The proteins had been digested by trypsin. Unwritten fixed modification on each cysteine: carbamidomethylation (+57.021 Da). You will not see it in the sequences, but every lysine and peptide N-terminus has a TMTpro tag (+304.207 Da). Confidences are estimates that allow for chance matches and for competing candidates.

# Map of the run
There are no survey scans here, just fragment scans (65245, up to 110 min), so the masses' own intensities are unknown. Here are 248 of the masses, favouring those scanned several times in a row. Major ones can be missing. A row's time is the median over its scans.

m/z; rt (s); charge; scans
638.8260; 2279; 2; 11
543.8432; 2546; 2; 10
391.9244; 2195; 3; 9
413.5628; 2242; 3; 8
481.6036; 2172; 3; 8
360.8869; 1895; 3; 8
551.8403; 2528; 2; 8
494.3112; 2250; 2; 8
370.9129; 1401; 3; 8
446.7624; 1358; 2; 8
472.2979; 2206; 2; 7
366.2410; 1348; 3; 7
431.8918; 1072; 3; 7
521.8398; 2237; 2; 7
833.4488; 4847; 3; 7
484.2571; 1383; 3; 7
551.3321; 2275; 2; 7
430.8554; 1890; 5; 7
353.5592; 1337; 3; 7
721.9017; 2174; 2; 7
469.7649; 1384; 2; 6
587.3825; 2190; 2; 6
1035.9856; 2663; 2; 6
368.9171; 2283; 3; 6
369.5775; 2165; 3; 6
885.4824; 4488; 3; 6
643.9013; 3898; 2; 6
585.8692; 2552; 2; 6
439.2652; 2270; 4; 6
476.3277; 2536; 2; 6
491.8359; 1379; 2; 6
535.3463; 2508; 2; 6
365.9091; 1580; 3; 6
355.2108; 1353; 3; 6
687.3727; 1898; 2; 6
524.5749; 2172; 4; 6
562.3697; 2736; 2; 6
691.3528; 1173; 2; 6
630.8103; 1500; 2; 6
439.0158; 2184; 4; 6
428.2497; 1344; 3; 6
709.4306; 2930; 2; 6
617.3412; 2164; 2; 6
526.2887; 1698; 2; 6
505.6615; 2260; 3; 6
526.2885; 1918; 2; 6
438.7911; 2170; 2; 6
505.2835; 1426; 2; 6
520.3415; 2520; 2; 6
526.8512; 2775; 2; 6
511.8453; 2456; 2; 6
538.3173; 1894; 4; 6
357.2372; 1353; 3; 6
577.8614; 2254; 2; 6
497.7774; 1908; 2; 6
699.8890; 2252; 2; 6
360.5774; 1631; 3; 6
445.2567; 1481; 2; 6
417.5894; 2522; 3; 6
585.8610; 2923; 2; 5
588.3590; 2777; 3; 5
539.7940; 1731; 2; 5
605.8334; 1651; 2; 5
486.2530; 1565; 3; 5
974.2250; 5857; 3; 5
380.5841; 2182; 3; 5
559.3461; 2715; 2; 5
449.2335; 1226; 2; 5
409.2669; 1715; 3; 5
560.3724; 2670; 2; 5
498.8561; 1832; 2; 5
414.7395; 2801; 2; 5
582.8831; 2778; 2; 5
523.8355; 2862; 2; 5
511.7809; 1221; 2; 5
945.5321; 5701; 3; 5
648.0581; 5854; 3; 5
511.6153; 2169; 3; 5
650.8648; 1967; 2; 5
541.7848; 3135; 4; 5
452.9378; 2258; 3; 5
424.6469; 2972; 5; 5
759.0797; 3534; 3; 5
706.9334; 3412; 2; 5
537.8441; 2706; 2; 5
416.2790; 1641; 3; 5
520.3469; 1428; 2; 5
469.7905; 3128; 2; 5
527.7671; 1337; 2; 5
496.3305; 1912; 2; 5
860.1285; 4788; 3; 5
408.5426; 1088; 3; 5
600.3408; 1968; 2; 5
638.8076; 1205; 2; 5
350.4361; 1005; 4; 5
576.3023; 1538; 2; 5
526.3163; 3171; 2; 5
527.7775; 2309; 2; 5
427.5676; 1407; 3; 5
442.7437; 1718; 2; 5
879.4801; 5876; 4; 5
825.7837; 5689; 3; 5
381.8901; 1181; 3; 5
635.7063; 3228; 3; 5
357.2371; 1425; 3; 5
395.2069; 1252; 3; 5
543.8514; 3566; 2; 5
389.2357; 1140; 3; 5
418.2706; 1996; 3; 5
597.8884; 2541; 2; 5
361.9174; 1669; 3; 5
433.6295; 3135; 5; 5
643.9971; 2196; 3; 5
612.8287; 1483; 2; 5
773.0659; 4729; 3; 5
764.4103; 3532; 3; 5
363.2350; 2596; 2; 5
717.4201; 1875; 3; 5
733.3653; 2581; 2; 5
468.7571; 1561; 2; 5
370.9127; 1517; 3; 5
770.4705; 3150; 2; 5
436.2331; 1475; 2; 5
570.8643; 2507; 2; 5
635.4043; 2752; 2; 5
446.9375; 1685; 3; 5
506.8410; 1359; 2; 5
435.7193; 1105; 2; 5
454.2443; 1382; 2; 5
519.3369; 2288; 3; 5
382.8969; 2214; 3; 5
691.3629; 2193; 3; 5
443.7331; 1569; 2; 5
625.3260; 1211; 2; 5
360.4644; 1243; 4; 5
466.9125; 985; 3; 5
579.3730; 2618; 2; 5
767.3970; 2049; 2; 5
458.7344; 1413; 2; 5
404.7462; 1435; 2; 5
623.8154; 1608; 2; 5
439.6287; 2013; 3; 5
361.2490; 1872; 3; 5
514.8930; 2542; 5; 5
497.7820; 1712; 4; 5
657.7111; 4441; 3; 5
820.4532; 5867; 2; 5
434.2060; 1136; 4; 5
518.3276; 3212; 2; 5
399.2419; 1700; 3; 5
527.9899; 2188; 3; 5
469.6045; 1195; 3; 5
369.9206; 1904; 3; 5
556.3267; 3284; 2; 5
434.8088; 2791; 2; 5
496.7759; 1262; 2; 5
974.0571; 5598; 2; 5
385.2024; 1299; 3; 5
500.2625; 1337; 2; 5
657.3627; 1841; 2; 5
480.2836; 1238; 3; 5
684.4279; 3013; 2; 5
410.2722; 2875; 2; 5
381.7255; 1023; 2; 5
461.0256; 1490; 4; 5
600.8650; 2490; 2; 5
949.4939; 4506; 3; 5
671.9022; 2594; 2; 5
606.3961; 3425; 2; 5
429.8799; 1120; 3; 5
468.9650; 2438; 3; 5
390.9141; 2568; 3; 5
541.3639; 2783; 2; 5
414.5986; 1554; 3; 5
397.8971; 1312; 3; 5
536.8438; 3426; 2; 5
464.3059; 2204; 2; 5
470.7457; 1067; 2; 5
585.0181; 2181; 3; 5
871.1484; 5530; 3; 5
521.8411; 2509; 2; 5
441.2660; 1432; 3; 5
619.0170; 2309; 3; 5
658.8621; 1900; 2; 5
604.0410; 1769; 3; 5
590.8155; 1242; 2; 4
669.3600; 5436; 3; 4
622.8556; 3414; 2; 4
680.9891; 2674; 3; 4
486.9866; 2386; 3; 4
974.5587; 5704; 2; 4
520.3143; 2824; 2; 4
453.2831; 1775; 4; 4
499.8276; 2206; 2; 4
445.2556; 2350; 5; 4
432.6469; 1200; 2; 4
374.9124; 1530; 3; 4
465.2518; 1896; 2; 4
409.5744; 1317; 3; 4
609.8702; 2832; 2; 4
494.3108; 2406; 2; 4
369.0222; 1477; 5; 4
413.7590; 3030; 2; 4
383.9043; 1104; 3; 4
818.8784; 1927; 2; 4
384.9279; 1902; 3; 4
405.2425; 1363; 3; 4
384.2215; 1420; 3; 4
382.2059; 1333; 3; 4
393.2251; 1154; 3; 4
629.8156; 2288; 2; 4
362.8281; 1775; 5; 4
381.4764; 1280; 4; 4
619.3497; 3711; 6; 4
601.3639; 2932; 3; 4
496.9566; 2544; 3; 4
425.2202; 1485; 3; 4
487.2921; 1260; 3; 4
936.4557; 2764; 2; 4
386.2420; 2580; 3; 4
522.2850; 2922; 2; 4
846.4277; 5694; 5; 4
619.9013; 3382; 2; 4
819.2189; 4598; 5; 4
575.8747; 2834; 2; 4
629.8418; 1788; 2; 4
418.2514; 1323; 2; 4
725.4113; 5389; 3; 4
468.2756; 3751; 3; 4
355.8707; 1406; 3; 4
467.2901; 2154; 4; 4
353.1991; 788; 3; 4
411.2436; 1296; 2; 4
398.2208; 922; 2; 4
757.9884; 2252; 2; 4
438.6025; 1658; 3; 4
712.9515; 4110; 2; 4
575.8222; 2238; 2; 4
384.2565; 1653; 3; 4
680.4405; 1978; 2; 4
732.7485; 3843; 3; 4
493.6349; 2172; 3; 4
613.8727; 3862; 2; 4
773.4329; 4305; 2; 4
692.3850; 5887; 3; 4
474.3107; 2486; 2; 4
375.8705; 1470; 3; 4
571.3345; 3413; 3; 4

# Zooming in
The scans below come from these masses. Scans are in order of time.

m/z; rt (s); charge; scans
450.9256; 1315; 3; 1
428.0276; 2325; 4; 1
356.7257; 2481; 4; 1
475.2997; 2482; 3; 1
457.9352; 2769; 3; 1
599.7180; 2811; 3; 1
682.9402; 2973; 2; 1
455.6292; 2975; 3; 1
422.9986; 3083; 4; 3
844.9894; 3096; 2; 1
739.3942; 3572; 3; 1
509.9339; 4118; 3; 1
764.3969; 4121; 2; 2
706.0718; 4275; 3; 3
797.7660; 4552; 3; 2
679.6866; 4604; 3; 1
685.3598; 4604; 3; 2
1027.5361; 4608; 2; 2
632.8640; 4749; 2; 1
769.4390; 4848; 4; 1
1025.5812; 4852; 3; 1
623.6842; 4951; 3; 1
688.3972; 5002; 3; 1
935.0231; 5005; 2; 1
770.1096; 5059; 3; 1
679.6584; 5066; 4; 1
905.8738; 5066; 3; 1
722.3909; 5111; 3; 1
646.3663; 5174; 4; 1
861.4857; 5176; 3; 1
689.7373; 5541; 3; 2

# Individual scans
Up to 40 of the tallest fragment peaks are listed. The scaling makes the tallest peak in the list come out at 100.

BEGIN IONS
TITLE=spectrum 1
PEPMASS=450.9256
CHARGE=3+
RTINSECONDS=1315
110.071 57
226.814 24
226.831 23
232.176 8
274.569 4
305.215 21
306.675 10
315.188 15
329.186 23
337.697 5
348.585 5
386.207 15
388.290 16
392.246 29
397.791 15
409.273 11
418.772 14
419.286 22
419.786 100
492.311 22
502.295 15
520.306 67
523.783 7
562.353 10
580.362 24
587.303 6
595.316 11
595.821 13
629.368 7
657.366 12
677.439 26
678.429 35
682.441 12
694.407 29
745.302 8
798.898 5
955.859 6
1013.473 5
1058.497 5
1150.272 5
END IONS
Candidates, best first: unassigned

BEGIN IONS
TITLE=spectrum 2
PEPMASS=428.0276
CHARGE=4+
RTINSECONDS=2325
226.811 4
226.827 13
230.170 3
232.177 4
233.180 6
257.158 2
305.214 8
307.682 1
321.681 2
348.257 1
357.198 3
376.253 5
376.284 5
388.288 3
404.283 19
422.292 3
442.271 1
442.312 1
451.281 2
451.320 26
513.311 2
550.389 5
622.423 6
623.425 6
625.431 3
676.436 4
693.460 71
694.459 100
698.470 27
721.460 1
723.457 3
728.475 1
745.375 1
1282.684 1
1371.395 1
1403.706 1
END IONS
Candidates, best first: {"AHEALKK": "90%"}
Assignments: 257.158 b2++, 305.214 tag ion, 321.681 b3++, 348.257 a1, 357.198 b4++, 376.253 b1, 442.312 y2++, 451.320 y1, 513.311 b2

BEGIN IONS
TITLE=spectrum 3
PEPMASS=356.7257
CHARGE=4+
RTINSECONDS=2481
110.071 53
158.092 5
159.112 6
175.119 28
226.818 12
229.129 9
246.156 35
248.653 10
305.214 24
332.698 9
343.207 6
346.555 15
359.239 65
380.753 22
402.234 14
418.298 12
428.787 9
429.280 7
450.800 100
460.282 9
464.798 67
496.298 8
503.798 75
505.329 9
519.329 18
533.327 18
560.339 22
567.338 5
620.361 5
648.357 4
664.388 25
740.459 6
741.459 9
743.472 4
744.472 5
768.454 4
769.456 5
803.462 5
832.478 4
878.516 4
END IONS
Candidates, best first: {"LSVRPAHLAR": "99%"}
Assignments: 110.071 imm H, 158.092 y1-NH3, 175.119 y1, 229.129 y2-NH3, 246.156 y2, 248.653 y4++, 305.214 tag ion, 332.698 y6++, 343.207 internal-SVR, 359.239 y3, 380.753 b4++, 402.234 y7-NH3++, 418.298 b1, 429.280 b5++, 460.282 y8++, 464.798 b6++, 496.298 y4, 503.798 y9++, 505.329 b2, 533.327 b7++, 567.338 y5, 664.388 y6, 743.472 b4-NH3, 803.462 y7-NH3

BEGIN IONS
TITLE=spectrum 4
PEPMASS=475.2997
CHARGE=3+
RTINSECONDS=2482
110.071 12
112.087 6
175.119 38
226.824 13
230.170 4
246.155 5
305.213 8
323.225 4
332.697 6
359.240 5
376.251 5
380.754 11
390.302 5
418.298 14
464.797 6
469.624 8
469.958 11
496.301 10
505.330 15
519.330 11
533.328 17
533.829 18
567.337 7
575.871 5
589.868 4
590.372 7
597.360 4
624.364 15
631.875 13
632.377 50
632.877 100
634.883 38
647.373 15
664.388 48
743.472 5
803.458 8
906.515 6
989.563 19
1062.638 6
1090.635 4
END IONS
The same neutral mass as scan 3, in a different charge state and at about the same time. Shared peaks include scan 3's b7++, y1, y2, y3, y4, y5, y6 and y6++.
Candidates, best first: {"LSVRPAHLAR": "99%"}
Assignments: 110.071 imm H, 112.087 imm R-NH3, 175.119 y1, 246.155 y2, 305.213 tag ion, 332.697 y6++, 359.240 y3, 380.754 b4++, 390.302 a1, 418.298 b1, 464.797 b6++, 469.624 prec-NH3+++, 469.958 prec-NH3+++ isotope, 496.301 y4, 505.330 b2, 533.328 b7++, 533.829 b7++ isotope, 567.337 y5, 589.868 b8++, 664.388 y6, 743.472 b4-NH3, 803.458 y7-NH3, 989.563 y9-NH3

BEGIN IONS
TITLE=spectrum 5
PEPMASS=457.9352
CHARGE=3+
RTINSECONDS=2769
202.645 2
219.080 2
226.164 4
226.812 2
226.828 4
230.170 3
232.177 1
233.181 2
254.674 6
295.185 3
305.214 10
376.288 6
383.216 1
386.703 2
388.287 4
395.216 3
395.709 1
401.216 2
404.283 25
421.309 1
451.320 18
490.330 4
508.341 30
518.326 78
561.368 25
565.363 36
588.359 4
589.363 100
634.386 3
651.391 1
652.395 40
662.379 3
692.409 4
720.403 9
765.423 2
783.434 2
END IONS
Candidates, best first: {"VNAMSGGK": "99%"}
Assignments: 219.080 internal-MS, 226.164 y1++, 254.674 y2++, 305.214 tag ion, 376.288 a1, 383.216 y5-H2O++, 404.283 b1, 451.320 y1, 490.330 a2, 508.341 y2, 518.326 b2, 561.368 a3, 565.363 y3, 589.363 b3, 634.386 y4-H2O, 652.395 y4, 692.409 a4, 720.403 b4, 765.423 y5-H2O, 783.434 y5

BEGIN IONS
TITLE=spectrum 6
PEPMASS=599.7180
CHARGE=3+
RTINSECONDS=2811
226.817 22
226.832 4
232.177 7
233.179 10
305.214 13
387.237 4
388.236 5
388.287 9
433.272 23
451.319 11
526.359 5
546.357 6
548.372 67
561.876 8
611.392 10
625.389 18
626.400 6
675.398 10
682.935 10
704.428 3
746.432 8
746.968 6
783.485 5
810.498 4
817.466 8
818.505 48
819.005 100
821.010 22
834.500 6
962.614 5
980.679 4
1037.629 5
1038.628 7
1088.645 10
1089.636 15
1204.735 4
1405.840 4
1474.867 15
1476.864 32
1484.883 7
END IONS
Candidates, best first: {"QIEAAKPK": "99%"}
Assignments: 305.214 tag ion, 433.272 b1, 451.319 y1, 526.359 y4++, 546.357 b2, 548.372 y2, 561.876 y5++, 625.389 b6++, 626.400 y6++, 675.398 b3, 682.935 y7++, 704.428 internal-EAAK, 746.432 b4, 817.466 b5, 980.679 y3

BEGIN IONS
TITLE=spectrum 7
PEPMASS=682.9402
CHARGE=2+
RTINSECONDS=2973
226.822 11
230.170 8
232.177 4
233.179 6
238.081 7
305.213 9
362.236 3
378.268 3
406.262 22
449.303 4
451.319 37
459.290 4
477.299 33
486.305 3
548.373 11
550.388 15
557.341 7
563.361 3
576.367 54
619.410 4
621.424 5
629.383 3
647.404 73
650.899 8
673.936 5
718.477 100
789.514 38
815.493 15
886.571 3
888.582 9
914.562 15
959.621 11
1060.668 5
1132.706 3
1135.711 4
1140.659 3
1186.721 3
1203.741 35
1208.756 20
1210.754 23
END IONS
Candidates, best first: {"TAVAPAVK": "99%"}
Assignments: 305.213 tag ion, 378.268 a1, 406.262 b1, 449.303 a2, 451.319 y1, 459.290 b2-H2O, 477.299 b2, 548.373 a3, 550.388 y2, 576.367 b3, 619.410 a4, 621.424 y3, 647.404 b4, 673.936 prec-H2O++, 718.477 y4, 789.514 y5, 815.493 b6, 886.571 a7, 888.582 y6, 914.562 b7, 959.621 y7

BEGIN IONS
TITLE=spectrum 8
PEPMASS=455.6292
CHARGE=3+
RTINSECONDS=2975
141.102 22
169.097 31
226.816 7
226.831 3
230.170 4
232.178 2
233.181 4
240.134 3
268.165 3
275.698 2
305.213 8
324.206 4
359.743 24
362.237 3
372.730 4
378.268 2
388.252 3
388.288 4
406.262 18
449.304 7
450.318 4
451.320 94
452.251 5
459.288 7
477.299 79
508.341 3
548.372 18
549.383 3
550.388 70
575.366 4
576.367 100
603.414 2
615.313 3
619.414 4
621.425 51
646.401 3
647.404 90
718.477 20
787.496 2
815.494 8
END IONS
Same neutral mass as scan 7, in a different charge state and at about the same time. The peaks in common include that scan's b2, b3, b4, b6, y1, y2, y3 and y4.
Candidates, best first: {"TAVAPAVK": "99%"}
Assignments: 141.102 internal-AP-CO, 169.097 internal-AP, 240.134 internal-APA, 268.165 internal-VAP, 275.698 y2++, 305.213 tag ion, 359.743 y4++, 378.268 a1, 406.262 b1, 449.304 a2, 451.320 y1, 459.288 b2-H2O, 477.299 b2, 548.372 a3, 550.388 y2, 576.367 b3, 603.414 y3-H2O, 621.425 y3, 647.404 b4, 718.477 y4, 787.496 a6, 815.494 b6

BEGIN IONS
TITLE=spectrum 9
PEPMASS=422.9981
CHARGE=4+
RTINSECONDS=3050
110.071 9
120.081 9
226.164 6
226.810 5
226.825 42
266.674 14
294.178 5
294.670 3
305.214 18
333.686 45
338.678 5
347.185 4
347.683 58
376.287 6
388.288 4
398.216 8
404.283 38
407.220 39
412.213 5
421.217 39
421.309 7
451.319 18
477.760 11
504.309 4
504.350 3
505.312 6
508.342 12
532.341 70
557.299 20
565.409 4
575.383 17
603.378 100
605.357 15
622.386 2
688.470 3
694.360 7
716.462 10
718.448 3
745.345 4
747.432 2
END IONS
Candidates, best first: {"HN[Deamidated]HFLLNGK": "98%"}
Assignments: 110.071 imm H, 120.081 imm F, 226.164 y1++, 305.214 tag ion, 338.678 b3-H2O++, 347.683 b3++, 398.216 internal-HFL, 412.213 b4-H2O++, 421.217 b4++, 451.319 y1, 477.760 b5++, 508.342 y2, 557.299 b2, 605.357 y3-NH3, 622.386 y3, 694.360 b3, 718.448 y4-NH3

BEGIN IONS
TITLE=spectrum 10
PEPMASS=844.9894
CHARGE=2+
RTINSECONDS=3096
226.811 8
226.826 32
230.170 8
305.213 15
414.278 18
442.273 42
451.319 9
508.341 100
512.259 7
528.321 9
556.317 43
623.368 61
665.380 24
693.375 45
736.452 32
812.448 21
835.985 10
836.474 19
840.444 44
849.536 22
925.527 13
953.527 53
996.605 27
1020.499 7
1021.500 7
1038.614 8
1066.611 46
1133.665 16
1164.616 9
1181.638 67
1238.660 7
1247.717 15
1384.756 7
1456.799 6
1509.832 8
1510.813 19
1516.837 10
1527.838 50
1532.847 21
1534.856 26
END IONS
Candidates, best first: {"HNHFLLN[Deamidated]GK": "99%"}
Assignments: 305.213 tag ion, 414.278 a1, 442.273 b1, 451.319 y1, 508.341 y2, 512.259 internal-NHFL, 528.321 a2, 556.317 b2, 623.368 y3, 665.380 a3, 693.375 b3, 736.452 y4, 812.448 a4, 835.985 prec-H2O++, 836.474 prec-NH3++, 840.444 b4, 849.536 y5, 925.527 a5, 953.527 b5, 996.605 y6, 1038.614 a6, 1066.611 b6, 1133.665 y7, 1164.616 b7-NH3, 1181.638 b7, 1238.660 b8, 1247.717 y8

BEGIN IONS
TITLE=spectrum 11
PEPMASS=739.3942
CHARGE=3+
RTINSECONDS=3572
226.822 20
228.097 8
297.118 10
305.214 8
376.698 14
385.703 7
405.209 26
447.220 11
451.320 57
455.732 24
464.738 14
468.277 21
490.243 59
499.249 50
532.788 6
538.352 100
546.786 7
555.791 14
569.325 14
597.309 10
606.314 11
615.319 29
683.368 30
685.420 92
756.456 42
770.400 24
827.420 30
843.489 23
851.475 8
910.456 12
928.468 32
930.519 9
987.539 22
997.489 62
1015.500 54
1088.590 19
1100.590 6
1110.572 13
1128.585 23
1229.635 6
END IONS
Candidates, best first: {"YTNSGTSITGSSAFSK": "99%"}
Assignments: 305.214 tag ion, 451.320 y1, 468.277 b1, 538.352 y2, 569.325 b2, 683.368 b3, 685.420 y3, 756.456 y4, 770.400 b4, 827.420 b5, 843.489 y5, 910.456 b6-H2O, 928.468 b6, 930.519 y6, 987.539 y7, 997.489 b7-H2O, 1015.500 b7, 1088.590 y8, 1100.590 a8, 1110.572 b8-H2O, 1128.585 b8, 1229.635 b9

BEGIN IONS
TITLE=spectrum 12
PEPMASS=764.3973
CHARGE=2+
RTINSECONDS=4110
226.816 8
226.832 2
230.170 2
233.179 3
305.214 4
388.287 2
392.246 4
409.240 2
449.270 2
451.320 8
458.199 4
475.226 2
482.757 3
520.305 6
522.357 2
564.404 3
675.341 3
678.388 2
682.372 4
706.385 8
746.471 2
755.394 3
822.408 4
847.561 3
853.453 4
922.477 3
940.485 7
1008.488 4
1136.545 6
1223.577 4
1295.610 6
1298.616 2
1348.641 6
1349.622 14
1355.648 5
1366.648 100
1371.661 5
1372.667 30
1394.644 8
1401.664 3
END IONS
Candidates, best first: {"SGAWFSINGER": "99%"}
Assignments: 305.214 tag ion, 392.246 b1, 449.270 b2, 458.199 y4-NH3, 475.226 y4, 520.305 b3, 675.341 y6, 678.388 a4, 706.385 b4, 755.394 prec-H2O++, 822.408 y7, 853.453 b5, 922.477 b6-H2O, 940.485 b6, 1008.488 y8, 1136.545 y10

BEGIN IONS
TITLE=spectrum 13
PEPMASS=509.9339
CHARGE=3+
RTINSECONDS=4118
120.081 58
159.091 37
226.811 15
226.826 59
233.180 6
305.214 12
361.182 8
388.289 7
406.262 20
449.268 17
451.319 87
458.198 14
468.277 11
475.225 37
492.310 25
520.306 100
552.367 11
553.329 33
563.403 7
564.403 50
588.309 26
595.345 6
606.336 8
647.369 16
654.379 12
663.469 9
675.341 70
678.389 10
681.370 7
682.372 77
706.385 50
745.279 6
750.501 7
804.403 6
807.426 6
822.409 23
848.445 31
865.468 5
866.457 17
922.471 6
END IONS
The same neutral mass as scan 12, at another charge and at about the same time. The peaks in common include that scan's b2, b3, b4, y4, y6 and y7.
Candidates, best first: {"SGAWFSINGER": "99%"}
Assignments: 120.081 imm F, 159.091 imm W, 305.214 tag ion, 361.182 y3, 449.268 b2, 458.198 y4-NH3, 475.225 y4, 492.310 a3, 520.306 b3, 588.309 y5, 675.341 y6, 678.389 a4, 706.385 b4, 804.403 y7-H2O, 822.409 y7, 922.471 b6-H2O

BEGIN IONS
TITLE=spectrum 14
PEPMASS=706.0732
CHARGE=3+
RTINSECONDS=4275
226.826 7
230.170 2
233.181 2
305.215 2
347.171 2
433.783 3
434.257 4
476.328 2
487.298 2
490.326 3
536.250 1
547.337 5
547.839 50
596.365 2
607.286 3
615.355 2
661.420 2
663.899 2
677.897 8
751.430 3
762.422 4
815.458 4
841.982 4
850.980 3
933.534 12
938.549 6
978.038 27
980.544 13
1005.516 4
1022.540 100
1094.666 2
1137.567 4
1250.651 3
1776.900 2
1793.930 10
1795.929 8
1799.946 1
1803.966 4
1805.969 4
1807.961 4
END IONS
Candidates, best first: {"EKLDPYFQALQR": "99%"}
Assignments: 305.215 tag ion, 347.171 internal-FQA, 433.783 b2++, 434.257 b1, 487.298 y4, 490.326 b3++, 536.250 internal-PYFQ, 547.839 b4++, 596.365 b5++, 607.286 internal-PYFQA, 615.355 y5, 661.420 internal-KLD, 677.897 b6++, 751.430 b7++, 762.422 y6, 815.458 b8++, 841.982 y11++, 850.980 b9++, 1005.516 y8-NH3, 1022.540 y8, 1094.666 b4, 1137.567 y9, 1250.651 y10

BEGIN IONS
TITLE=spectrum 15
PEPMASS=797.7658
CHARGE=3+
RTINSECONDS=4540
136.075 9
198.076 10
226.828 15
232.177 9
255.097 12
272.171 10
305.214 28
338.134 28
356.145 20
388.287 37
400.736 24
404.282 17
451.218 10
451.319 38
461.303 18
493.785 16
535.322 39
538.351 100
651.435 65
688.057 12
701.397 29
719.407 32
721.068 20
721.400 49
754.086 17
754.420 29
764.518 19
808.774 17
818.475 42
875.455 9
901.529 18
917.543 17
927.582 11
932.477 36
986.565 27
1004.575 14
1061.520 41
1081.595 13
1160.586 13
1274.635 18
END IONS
Candidates, best first: {"VMPSVVSINVEGSTTVNTPR": "99%"}
Assignments: 272.171 y2, 305.214 tag ion, 404.282 b1, 535.322 b2, 701.397 b4-H2O, 719.407 b4, 818.475 b5, 875.455 y8, 917.543 b6, 932.477 y9, 986.565 b7-H2O, 1004.575 b7, 1061.520 y10, 1160.586 y11, 1274.635 y12

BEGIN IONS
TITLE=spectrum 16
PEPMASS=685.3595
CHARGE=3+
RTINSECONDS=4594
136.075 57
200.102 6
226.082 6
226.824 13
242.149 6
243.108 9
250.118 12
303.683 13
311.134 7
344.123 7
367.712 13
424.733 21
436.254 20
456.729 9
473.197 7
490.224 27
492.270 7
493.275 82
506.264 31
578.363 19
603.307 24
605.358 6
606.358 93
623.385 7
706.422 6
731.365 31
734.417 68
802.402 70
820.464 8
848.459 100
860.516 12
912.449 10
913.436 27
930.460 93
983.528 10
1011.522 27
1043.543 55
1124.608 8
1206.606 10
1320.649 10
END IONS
Candidates, best first: {"MGLQNYLQAQIREEG": "99%"}
Assignments: 136.075 imm Y, 200.102 internal-QA, 242.149 internal-LQ, 243.108 internal-QN, 436.254 b1, 456.729 y8-H2O++, 473.197 y4-NH3, 490.224 y4, 493.275 b2, 578.363 a3, 603.307 y5, 606.358 b3, 706.422 a4, 731.365 y6, 734.417 b4, 802.402 y7, 820.464 a5, 848.459 b5, 912.449 y8-H2O, 913.436 y8-NH3, 930.460 y8, 983.528 a6, 1011.522 b6, 1043.543 y9, 1124.608 b7, 1206.606 y10, 1320.649 y11

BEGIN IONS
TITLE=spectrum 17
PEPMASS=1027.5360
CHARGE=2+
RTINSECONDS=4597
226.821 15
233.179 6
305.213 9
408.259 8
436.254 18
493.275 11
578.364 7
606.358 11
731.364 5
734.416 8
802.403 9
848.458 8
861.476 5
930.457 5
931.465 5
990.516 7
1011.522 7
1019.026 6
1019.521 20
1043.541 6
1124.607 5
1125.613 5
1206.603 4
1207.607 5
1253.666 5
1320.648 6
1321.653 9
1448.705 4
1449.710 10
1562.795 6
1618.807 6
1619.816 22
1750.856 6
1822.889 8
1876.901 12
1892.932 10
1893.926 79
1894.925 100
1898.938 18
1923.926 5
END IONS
Same neutral mass as scan 16, at another charge and at about the same time. Shared peaks include scan 16's b6, b7, y6, y7, y8, y9, y10 and y11.
Candidates, best first: {"MGLQNYLQAQIREEG": "99%"}
Assignments: 305.213 tag ion, 408.259 a1, 436.254 b1, 493.275 b2, 578.364 a3, 606.358 b3, 731.364 y6, 734.416 b4, 802.403 y7, 848.458 b5, 930.457 y8, 931.465 y8 isotope, 1011.522 b6, 1019.026 prec-NH3++, 1043.541 y9, 1124.607 b7, 1125.613 b7 isotope, 1206.603 y10, 1207.607 y10 isotope, 1320.648 y11, 1321.653 y11 isotope, 1448.705 y12, 1618.807 y14

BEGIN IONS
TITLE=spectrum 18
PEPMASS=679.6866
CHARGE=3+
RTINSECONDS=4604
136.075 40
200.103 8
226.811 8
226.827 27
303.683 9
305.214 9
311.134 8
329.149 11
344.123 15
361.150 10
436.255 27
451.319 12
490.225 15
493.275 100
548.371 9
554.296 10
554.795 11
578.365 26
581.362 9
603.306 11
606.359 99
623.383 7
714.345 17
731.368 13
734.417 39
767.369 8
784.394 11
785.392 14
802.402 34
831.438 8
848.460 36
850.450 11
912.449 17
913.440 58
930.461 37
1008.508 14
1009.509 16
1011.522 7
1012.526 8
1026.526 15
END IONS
Candidates, best first: no peptide assigned

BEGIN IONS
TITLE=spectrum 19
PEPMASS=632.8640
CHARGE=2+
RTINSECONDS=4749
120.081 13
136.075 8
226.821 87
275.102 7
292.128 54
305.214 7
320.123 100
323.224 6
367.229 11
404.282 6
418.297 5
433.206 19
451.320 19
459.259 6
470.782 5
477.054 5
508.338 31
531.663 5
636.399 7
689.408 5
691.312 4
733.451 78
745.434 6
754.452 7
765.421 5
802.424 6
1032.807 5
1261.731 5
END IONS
Candidates, best first: no reliable match

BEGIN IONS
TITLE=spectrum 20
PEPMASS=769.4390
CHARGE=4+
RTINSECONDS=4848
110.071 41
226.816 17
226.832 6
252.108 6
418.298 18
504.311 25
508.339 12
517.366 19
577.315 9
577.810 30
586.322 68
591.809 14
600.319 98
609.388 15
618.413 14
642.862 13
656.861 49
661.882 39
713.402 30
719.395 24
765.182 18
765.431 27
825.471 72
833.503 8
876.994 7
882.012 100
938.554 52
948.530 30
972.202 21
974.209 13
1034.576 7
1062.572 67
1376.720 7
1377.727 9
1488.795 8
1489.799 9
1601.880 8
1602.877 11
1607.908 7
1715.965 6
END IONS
Candidates, best first: {"LVTGGTDNHLILVDLSDREITGK": "99%"}
Assignments: 110.071 imm H, 252.108 internal-NH, 418.298 b1, 504.311 y6++, 508.339 y2, 517.366 b2, 591.809 b9-NH3++, 600.319 b9++, 609.388 y3, 618.413 b3, 656.861 b10++, 661.882 y9++, 713.402 b11++, 719.395 y10++, 765.182 prec-NH3++++, 765.431 prec-NH3++++ isotope, 825.471 y12++, 833.503 b6, 876.994 b14++, 882.012 y13++, 938.554 y14++, 948.530 b7, 1034.576 a8, 1062.572 b8

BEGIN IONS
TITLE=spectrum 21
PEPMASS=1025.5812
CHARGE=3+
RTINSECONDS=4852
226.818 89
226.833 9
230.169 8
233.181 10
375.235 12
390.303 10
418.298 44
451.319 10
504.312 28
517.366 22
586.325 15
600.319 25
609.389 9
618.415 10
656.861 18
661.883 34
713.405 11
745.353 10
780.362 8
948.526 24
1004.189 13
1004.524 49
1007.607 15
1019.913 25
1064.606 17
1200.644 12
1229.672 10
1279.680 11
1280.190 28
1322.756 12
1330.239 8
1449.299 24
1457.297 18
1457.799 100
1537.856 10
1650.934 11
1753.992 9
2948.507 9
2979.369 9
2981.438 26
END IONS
The same neutral mass as scan 20, in a different charge state and at about the same time. The peaks in common include scan 20's b3, b7, b9++, b10++, b11++, y3, y6++ and y9++.
Candidates, best first: {"LVTGGTDNHLILVDLSDREITGK": "99%"}
Assignments: 390.303 a1, 418.298 b1, 451.319 y1, 504.312 y6++, 517.366 b2, 600.319 b9++, 609.389 y3, 618.415 b3, 656.861 b10++, 661.883 y9++, 713.405 b11++, 948.526 b7, 1007.607 y6, 1019.913 prec-NH3+++, 1200.644 y19++, 1279.680 y21++, 1280.190 y21++ isotope, 1322.756 y9

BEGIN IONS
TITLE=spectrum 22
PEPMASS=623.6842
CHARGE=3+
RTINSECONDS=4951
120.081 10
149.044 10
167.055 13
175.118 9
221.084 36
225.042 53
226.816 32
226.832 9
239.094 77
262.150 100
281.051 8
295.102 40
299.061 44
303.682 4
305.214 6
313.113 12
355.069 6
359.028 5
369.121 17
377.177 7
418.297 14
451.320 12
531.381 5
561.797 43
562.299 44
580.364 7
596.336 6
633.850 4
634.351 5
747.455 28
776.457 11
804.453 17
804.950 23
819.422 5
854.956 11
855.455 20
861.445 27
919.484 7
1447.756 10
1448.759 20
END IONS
Candidates, best first: {"LLTDFRSELLDSR": "99%"}
Assignments: 120.081 imm F, 175.118 y1, 262.150 y2, 305.214 tag ion, 377.177 y3, 418.297 b1, 531.381 b2, 561.797 y9++, 562.299 y9++ isotope, 633.850 b8++, 634.351 b8++ isotope, 747.455 b4, 804.453 b11++, 804.950 b11++ isotope, 819.422 y7

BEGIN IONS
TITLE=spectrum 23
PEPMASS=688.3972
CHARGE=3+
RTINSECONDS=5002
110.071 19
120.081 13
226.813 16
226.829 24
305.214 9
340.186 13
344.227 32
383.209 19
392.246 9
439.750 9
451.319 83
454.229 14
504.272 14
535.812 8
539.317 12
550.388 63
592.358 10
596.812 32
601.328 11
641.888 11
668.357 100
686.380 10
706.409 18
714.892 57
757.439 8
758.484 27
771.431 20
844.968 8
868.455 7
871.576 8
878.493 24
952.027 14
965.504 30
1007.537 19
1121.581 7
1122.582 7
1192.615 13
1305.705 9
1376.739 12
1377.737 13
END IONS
Candidates, best first: {"SFEPLENALAHVK": "99%"}
Assignments: 110.071 imm H, 120.081 imm F, 305.214 tag ion, 340.186 internal-EPL, 344.227 y3++, 392.246 b1, 451.319 y1, 454.229 internal-PLEN, 539.317 b2, 550.388 y2, 668.357 b3, 758.484 y4, 871.576 y5, 878.493 b5, 1007.537 b6, 1121.581 b7, 1122.582 b7 isotope, 1192.615 b8, 1305.705 b9, 1376.739 b10, 1377.737 b10 isotope

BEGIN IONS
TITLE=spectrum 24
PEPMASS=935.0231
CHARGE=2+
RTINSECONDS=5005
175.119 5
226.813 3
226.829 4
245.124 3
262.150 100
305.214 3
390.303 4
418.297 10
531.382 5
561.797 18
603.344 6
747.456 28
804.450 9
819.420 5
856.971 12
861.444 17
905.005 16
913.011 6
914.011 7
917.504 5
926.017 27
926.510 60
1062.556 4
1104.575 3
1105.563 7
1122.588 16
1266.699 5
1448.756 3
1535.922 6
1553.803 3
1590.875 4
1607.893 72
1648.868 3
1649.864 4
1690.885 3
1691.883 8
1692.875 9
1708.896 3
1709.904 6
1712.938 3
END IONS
The same neutral mass as scan 22, in a different charge state. The peaks in common include scan 22's b1, b2, b4, b11++, y1, y2, y7 and y9++.
Candidates, best first: {"LLTDFRSELLDSR": "99%"}
Assignments: 175.119 y1, 245.124 y2-NH3, 262.150 y2, 305.214 tag ion, 390.303 a1, 418.297 b1, 531.382 b2, 561.797 y9++, 603.344 y5, 747.456 b4, 804.450 b11++, 819.420 y7, 926.017 prec-H2O++, 926.510 prec-NH3++, 1104.575 y9-H2O, 1105.563 y9-NH3, 1122.588 y9, 1266.699 b8, 1590.875 b11-NH3, 1607.893 b11

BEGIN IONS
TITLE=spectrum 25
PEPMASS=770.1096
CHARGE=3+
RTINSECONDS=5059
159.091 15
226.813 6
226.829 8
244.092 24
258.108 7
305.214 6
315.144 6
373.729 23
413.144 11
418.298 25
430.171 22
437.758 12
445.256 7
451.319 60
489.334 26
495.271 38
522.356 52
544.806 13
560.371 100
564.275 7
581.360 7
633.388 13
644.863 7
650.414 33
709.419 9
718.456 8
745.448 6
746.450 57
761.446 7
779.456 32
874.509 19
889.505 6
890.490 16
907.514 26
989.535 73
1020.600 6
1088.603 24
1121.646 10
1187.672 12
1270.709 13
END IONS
Candidates, best first: {"LAAWQDVVTIQEQAK": "99%"}
Assignments: 159.091 imm W, 244.092 internal-QD, 258.108 internal-QE, 305.214 tag ion, 315.144 internal-WQ, 418.298 b1, 430.171 internal-WQD, 445.256 y5-H2O++, 451.319 y1, 489.334 b2, 522.356 y2, 560.371 b3, 633.388 y3-NH3, 650.414 y3, 718.456 a4, 746.450 b4, 761.446 y4-H2O, 779.456 y4, 874.509 b5, 889.505 y5-H2O, 890.490 y5-NH3, 907.514 y5, 989.535 b6, 1020.600 y6, 1088.603 b7, 1121.646 y7, 1187.672 b8, 1270.709 b9-H2O

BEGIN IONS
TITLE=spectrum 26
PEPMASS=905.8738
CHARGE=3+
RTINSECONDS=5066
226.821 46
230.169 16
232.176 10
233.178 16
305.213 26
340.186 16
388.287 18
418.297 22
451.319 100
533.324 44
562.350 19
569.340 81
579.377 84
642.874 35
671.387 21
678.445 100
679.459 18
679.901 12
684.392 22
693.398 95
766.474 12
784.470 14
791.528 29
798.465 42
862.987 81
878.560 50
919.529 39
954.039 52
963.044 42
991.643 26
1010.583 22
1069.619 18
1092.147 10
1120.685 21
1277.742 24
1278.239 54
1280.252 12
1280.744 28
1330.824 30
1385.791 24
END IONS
Candidates, best first: {"IDGKDFTPIELSIVQK": "99%"}
Assignments: 305.213 tag ion, 340.186 internal-PIE, 418.297 b1, 451.319 y1, 533.324 b2, 562.350 a3, 569.340 b5++, 579.377 y2, 642.874 b6++, 678.445 y3, 684.392 b7-H2O++, 693.398 b7++, 791.528 y4, 798.465 b9++, 862.987 b10++, 878.560 y5, 919.529 b11++, 954.039 b12-H2O++, 963.044 b12++, 991.643 y6, 1010.583 b13-H2O++, 1092.147 y14++, 1120.685 y7, 1330.824 y9, 1385.791 b7

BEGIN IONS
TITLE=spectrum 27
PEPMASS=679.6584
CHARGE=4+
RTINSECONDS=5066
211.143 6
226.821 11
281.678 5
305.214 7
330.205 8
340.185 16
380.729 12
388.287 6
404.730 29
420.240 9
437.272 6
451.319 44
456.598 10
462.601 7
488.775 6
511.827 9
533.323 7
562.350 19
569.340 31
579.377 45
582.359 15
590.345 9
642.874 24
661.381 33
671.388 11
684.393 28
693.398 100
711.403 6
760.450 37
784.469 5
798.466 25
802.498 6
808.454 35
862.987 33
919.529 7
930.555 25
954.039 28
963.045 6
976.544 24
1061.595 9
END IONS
Same neutral mass as scan 26, in a different charge state and at about the same time. The peaks in common include scan 26's b6++, b7++, b9++, b10++, b11++, b12++, y1 and y2.
Candidates, best first: {"IDGKDFTPIELSIVQK": "99%"}
Assignments: 211.143 internal-PI, 281.678 y2-NH3++, 305.214 tag ion, 340.185 internal-PIE, 451.319 y1, 511.827 b4++, 533.323 b2, 562.350 a3, 569.340 b5++, 579.377 y2, 590.345 b3, 642.874 b6++, 684.393 b7-H2O++, 693.398 b7++, 798.466 b9++, 862.987 b10++, 919.529 b11++, 954.039 b12-H2O++, 963.045 b12++

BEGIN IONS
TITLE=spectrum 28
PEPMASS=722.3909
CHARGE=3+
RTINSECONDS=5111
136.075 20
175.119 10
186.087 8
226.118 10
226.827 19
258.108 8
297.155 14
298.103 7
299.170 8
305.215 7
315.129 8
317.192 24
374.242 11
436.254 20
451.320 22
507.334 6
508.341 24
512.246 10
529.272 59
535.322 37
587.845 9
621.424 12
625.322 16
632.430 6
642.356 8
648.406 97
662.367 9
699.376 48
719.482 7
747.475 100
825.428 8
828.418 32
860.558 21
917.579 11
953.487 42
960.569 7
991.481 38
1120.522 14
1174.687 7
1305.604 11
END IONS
Candidates, best first: {"MVLVLGQEYEGLPDAAR": "99%"}
Assignments: 136.075 imm Y, 175.119 y1, 186.087 internal-GQ, 258.108 internal-QE, 299.170 internal-LGQ, 305.215 tag ion, 315.129 internal-GQE, 317.192 y3, 436.254 b1, 512.246 y5-NH3, 529.272 y5, 535.322 b2, 642.356 y6, 648.406 b3, 699.376 y7, 719.482 a4, 747.475 b4, 828.418 y8, 860.558 b5, 917.579 b6, 991.481 y9, 1120.522 y10, 1174.687 b8, 1305.604 y12
Probably co-isolated: IEDYQPQALAILGK (3+, m/z 723.09): 451.320 y1, 508.341 y2, 621.424 y3, 662.367 b3, 825.428 b4, 953.487 b5

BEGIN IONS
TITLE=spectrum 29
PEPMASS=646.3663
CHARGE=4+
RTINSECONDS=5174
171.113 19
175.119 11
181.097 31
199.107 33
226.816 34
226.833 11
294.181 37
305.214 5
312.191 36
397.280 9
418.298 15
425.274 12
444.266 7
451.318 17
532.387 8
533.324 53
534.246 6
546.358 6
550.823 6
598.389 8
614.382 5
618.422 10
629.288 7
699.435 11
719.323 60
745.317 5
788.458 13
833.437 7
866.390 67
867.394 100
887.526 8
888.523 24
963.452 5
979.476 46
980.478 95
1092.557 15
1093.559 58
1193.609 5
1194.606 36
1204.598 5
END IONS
Candidates, best first: {"LQGGQVNVDDLAANALTFK": "90%"}
Assignments: 305.214 tag ion, 418.298 b1, 451.318 y1, 546.358 b2, 598.389 y2, 699.435 y3, 788.458 b5, 887.526 b6

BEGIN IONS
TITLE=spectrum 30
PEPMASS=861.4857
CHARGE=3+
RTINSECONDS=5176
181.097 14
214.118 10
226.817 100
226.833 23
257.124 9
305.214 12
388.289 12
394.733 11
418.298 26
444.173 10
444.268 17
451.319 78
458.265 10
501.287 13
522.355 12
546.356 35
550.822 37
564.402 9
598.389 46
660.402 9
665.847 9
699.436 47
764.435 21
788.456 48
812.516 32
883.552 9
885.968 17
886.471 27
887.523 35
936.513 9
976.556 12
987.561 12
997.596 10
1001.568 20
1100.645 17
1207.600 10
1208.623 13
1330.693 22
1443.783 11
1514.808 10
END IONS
Same neutral mass as scan 29, in a different charge state and at about the same time. The peaks in common include scan 29's b1, b2, b5, b6, y1, y2 and y3.
Candidates, best first: {"LQGGQVNVDDLAANALTFK": "99%"}
Assignments: 214.118 internal-VN, 257.124 internal-AAN, 305.214 tag ion, 418.298 b1, 444.173 internal-NVDD, 451.319 y1, 546.356 b2, 598.389 y2, 660.402 b4, 699.436 y3, 788.456 b5, 812.516 y4, 883.552 y5, 887.523 b6, 997.596 y6, 1001.568 b7, 1100.645 b8, 1330.693 b10, 1443.783 b11, 1514.808 b12

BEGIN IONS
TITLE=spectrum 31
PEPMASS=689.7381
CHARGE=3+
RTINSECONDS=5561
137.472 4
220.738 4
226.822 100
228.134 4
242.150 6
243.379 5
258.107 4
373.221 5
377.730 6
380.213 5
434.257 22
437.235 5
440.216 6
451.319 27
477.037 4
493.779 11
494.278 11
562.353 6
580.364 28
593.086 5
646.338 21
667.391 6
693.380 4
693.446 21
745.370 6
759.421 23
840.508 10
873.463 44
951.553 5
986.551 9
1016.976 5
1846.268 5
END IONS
Candidates, best first: {"EPDLNLLQFLQ[Deamidated]K": "99%"}
Assignments: 228.134 internal-LN, 242.150 internal-LQ, 434.257 b1, 440.216 internal-PDLN, 451.319 y1, 562.353 y2-H2O, 580.364 y2, 646.338 b3, 693.446 y3, 759.421 b4, 840.508 y4, 873.463 b5, 951.553 y5-NH3, 986.551 b6

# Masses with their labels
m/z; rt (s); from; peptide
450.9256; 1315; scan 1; no label
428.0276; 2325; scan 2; AHEALKK
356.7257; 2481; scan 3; LSVRPAHLAR
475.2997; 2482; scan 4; LSVRPAHLAR
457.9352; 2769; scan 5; VNAMSGGK
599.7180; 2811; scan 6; QIEAAKPK
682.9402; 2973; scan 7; TAVAPAVK
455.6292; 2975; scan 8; TAVAPAVK
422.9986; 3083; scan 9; HN[Deamidated]HFLLNGK
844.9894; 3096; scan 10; HNHFLLN[Deamidated]GK
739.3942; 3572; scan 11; YTNSGTSITGSSAFSK
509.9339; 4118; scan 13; SGAWFSINGER
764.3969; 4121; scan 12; SGAWFSINGER
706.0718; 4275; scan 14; EKLDPYFQALQR
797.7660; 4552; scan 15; VMPSVVSINVEGSTTVNTPR
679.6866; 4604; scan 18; no label
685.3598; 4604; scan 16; MGLQNYLQAQIREEG
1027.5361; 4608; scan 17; MGLQNYLQAQIREEG
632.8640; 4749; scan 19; no label
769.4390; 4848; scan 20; LVTGGTDNHLILVDLSDREITGK
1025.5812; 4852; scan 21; LVTGGTDNHLILVDLSDREITGK
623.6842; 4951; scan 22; LLTDFRSELLDSR
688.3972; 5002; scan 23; SFEPLENALAHVK
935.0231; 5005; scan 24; LLTDFRSELLDSR
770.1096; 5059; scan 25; LAAWQDVVTIQEQAK
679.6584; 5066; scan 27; IDGKDFTPIELSIVQK
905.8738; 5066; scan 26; IDGKDFTPIELSIVQK
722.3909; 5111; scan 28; MVLVLGQEYEGLPDAAR
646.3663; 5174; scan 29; LQGGQVNVDDLAANALTFK
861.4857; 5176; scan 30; LQGGQVNVDDLAANALTFK
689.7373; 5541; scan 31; EPDLNLLQFLQ[Deamidated]K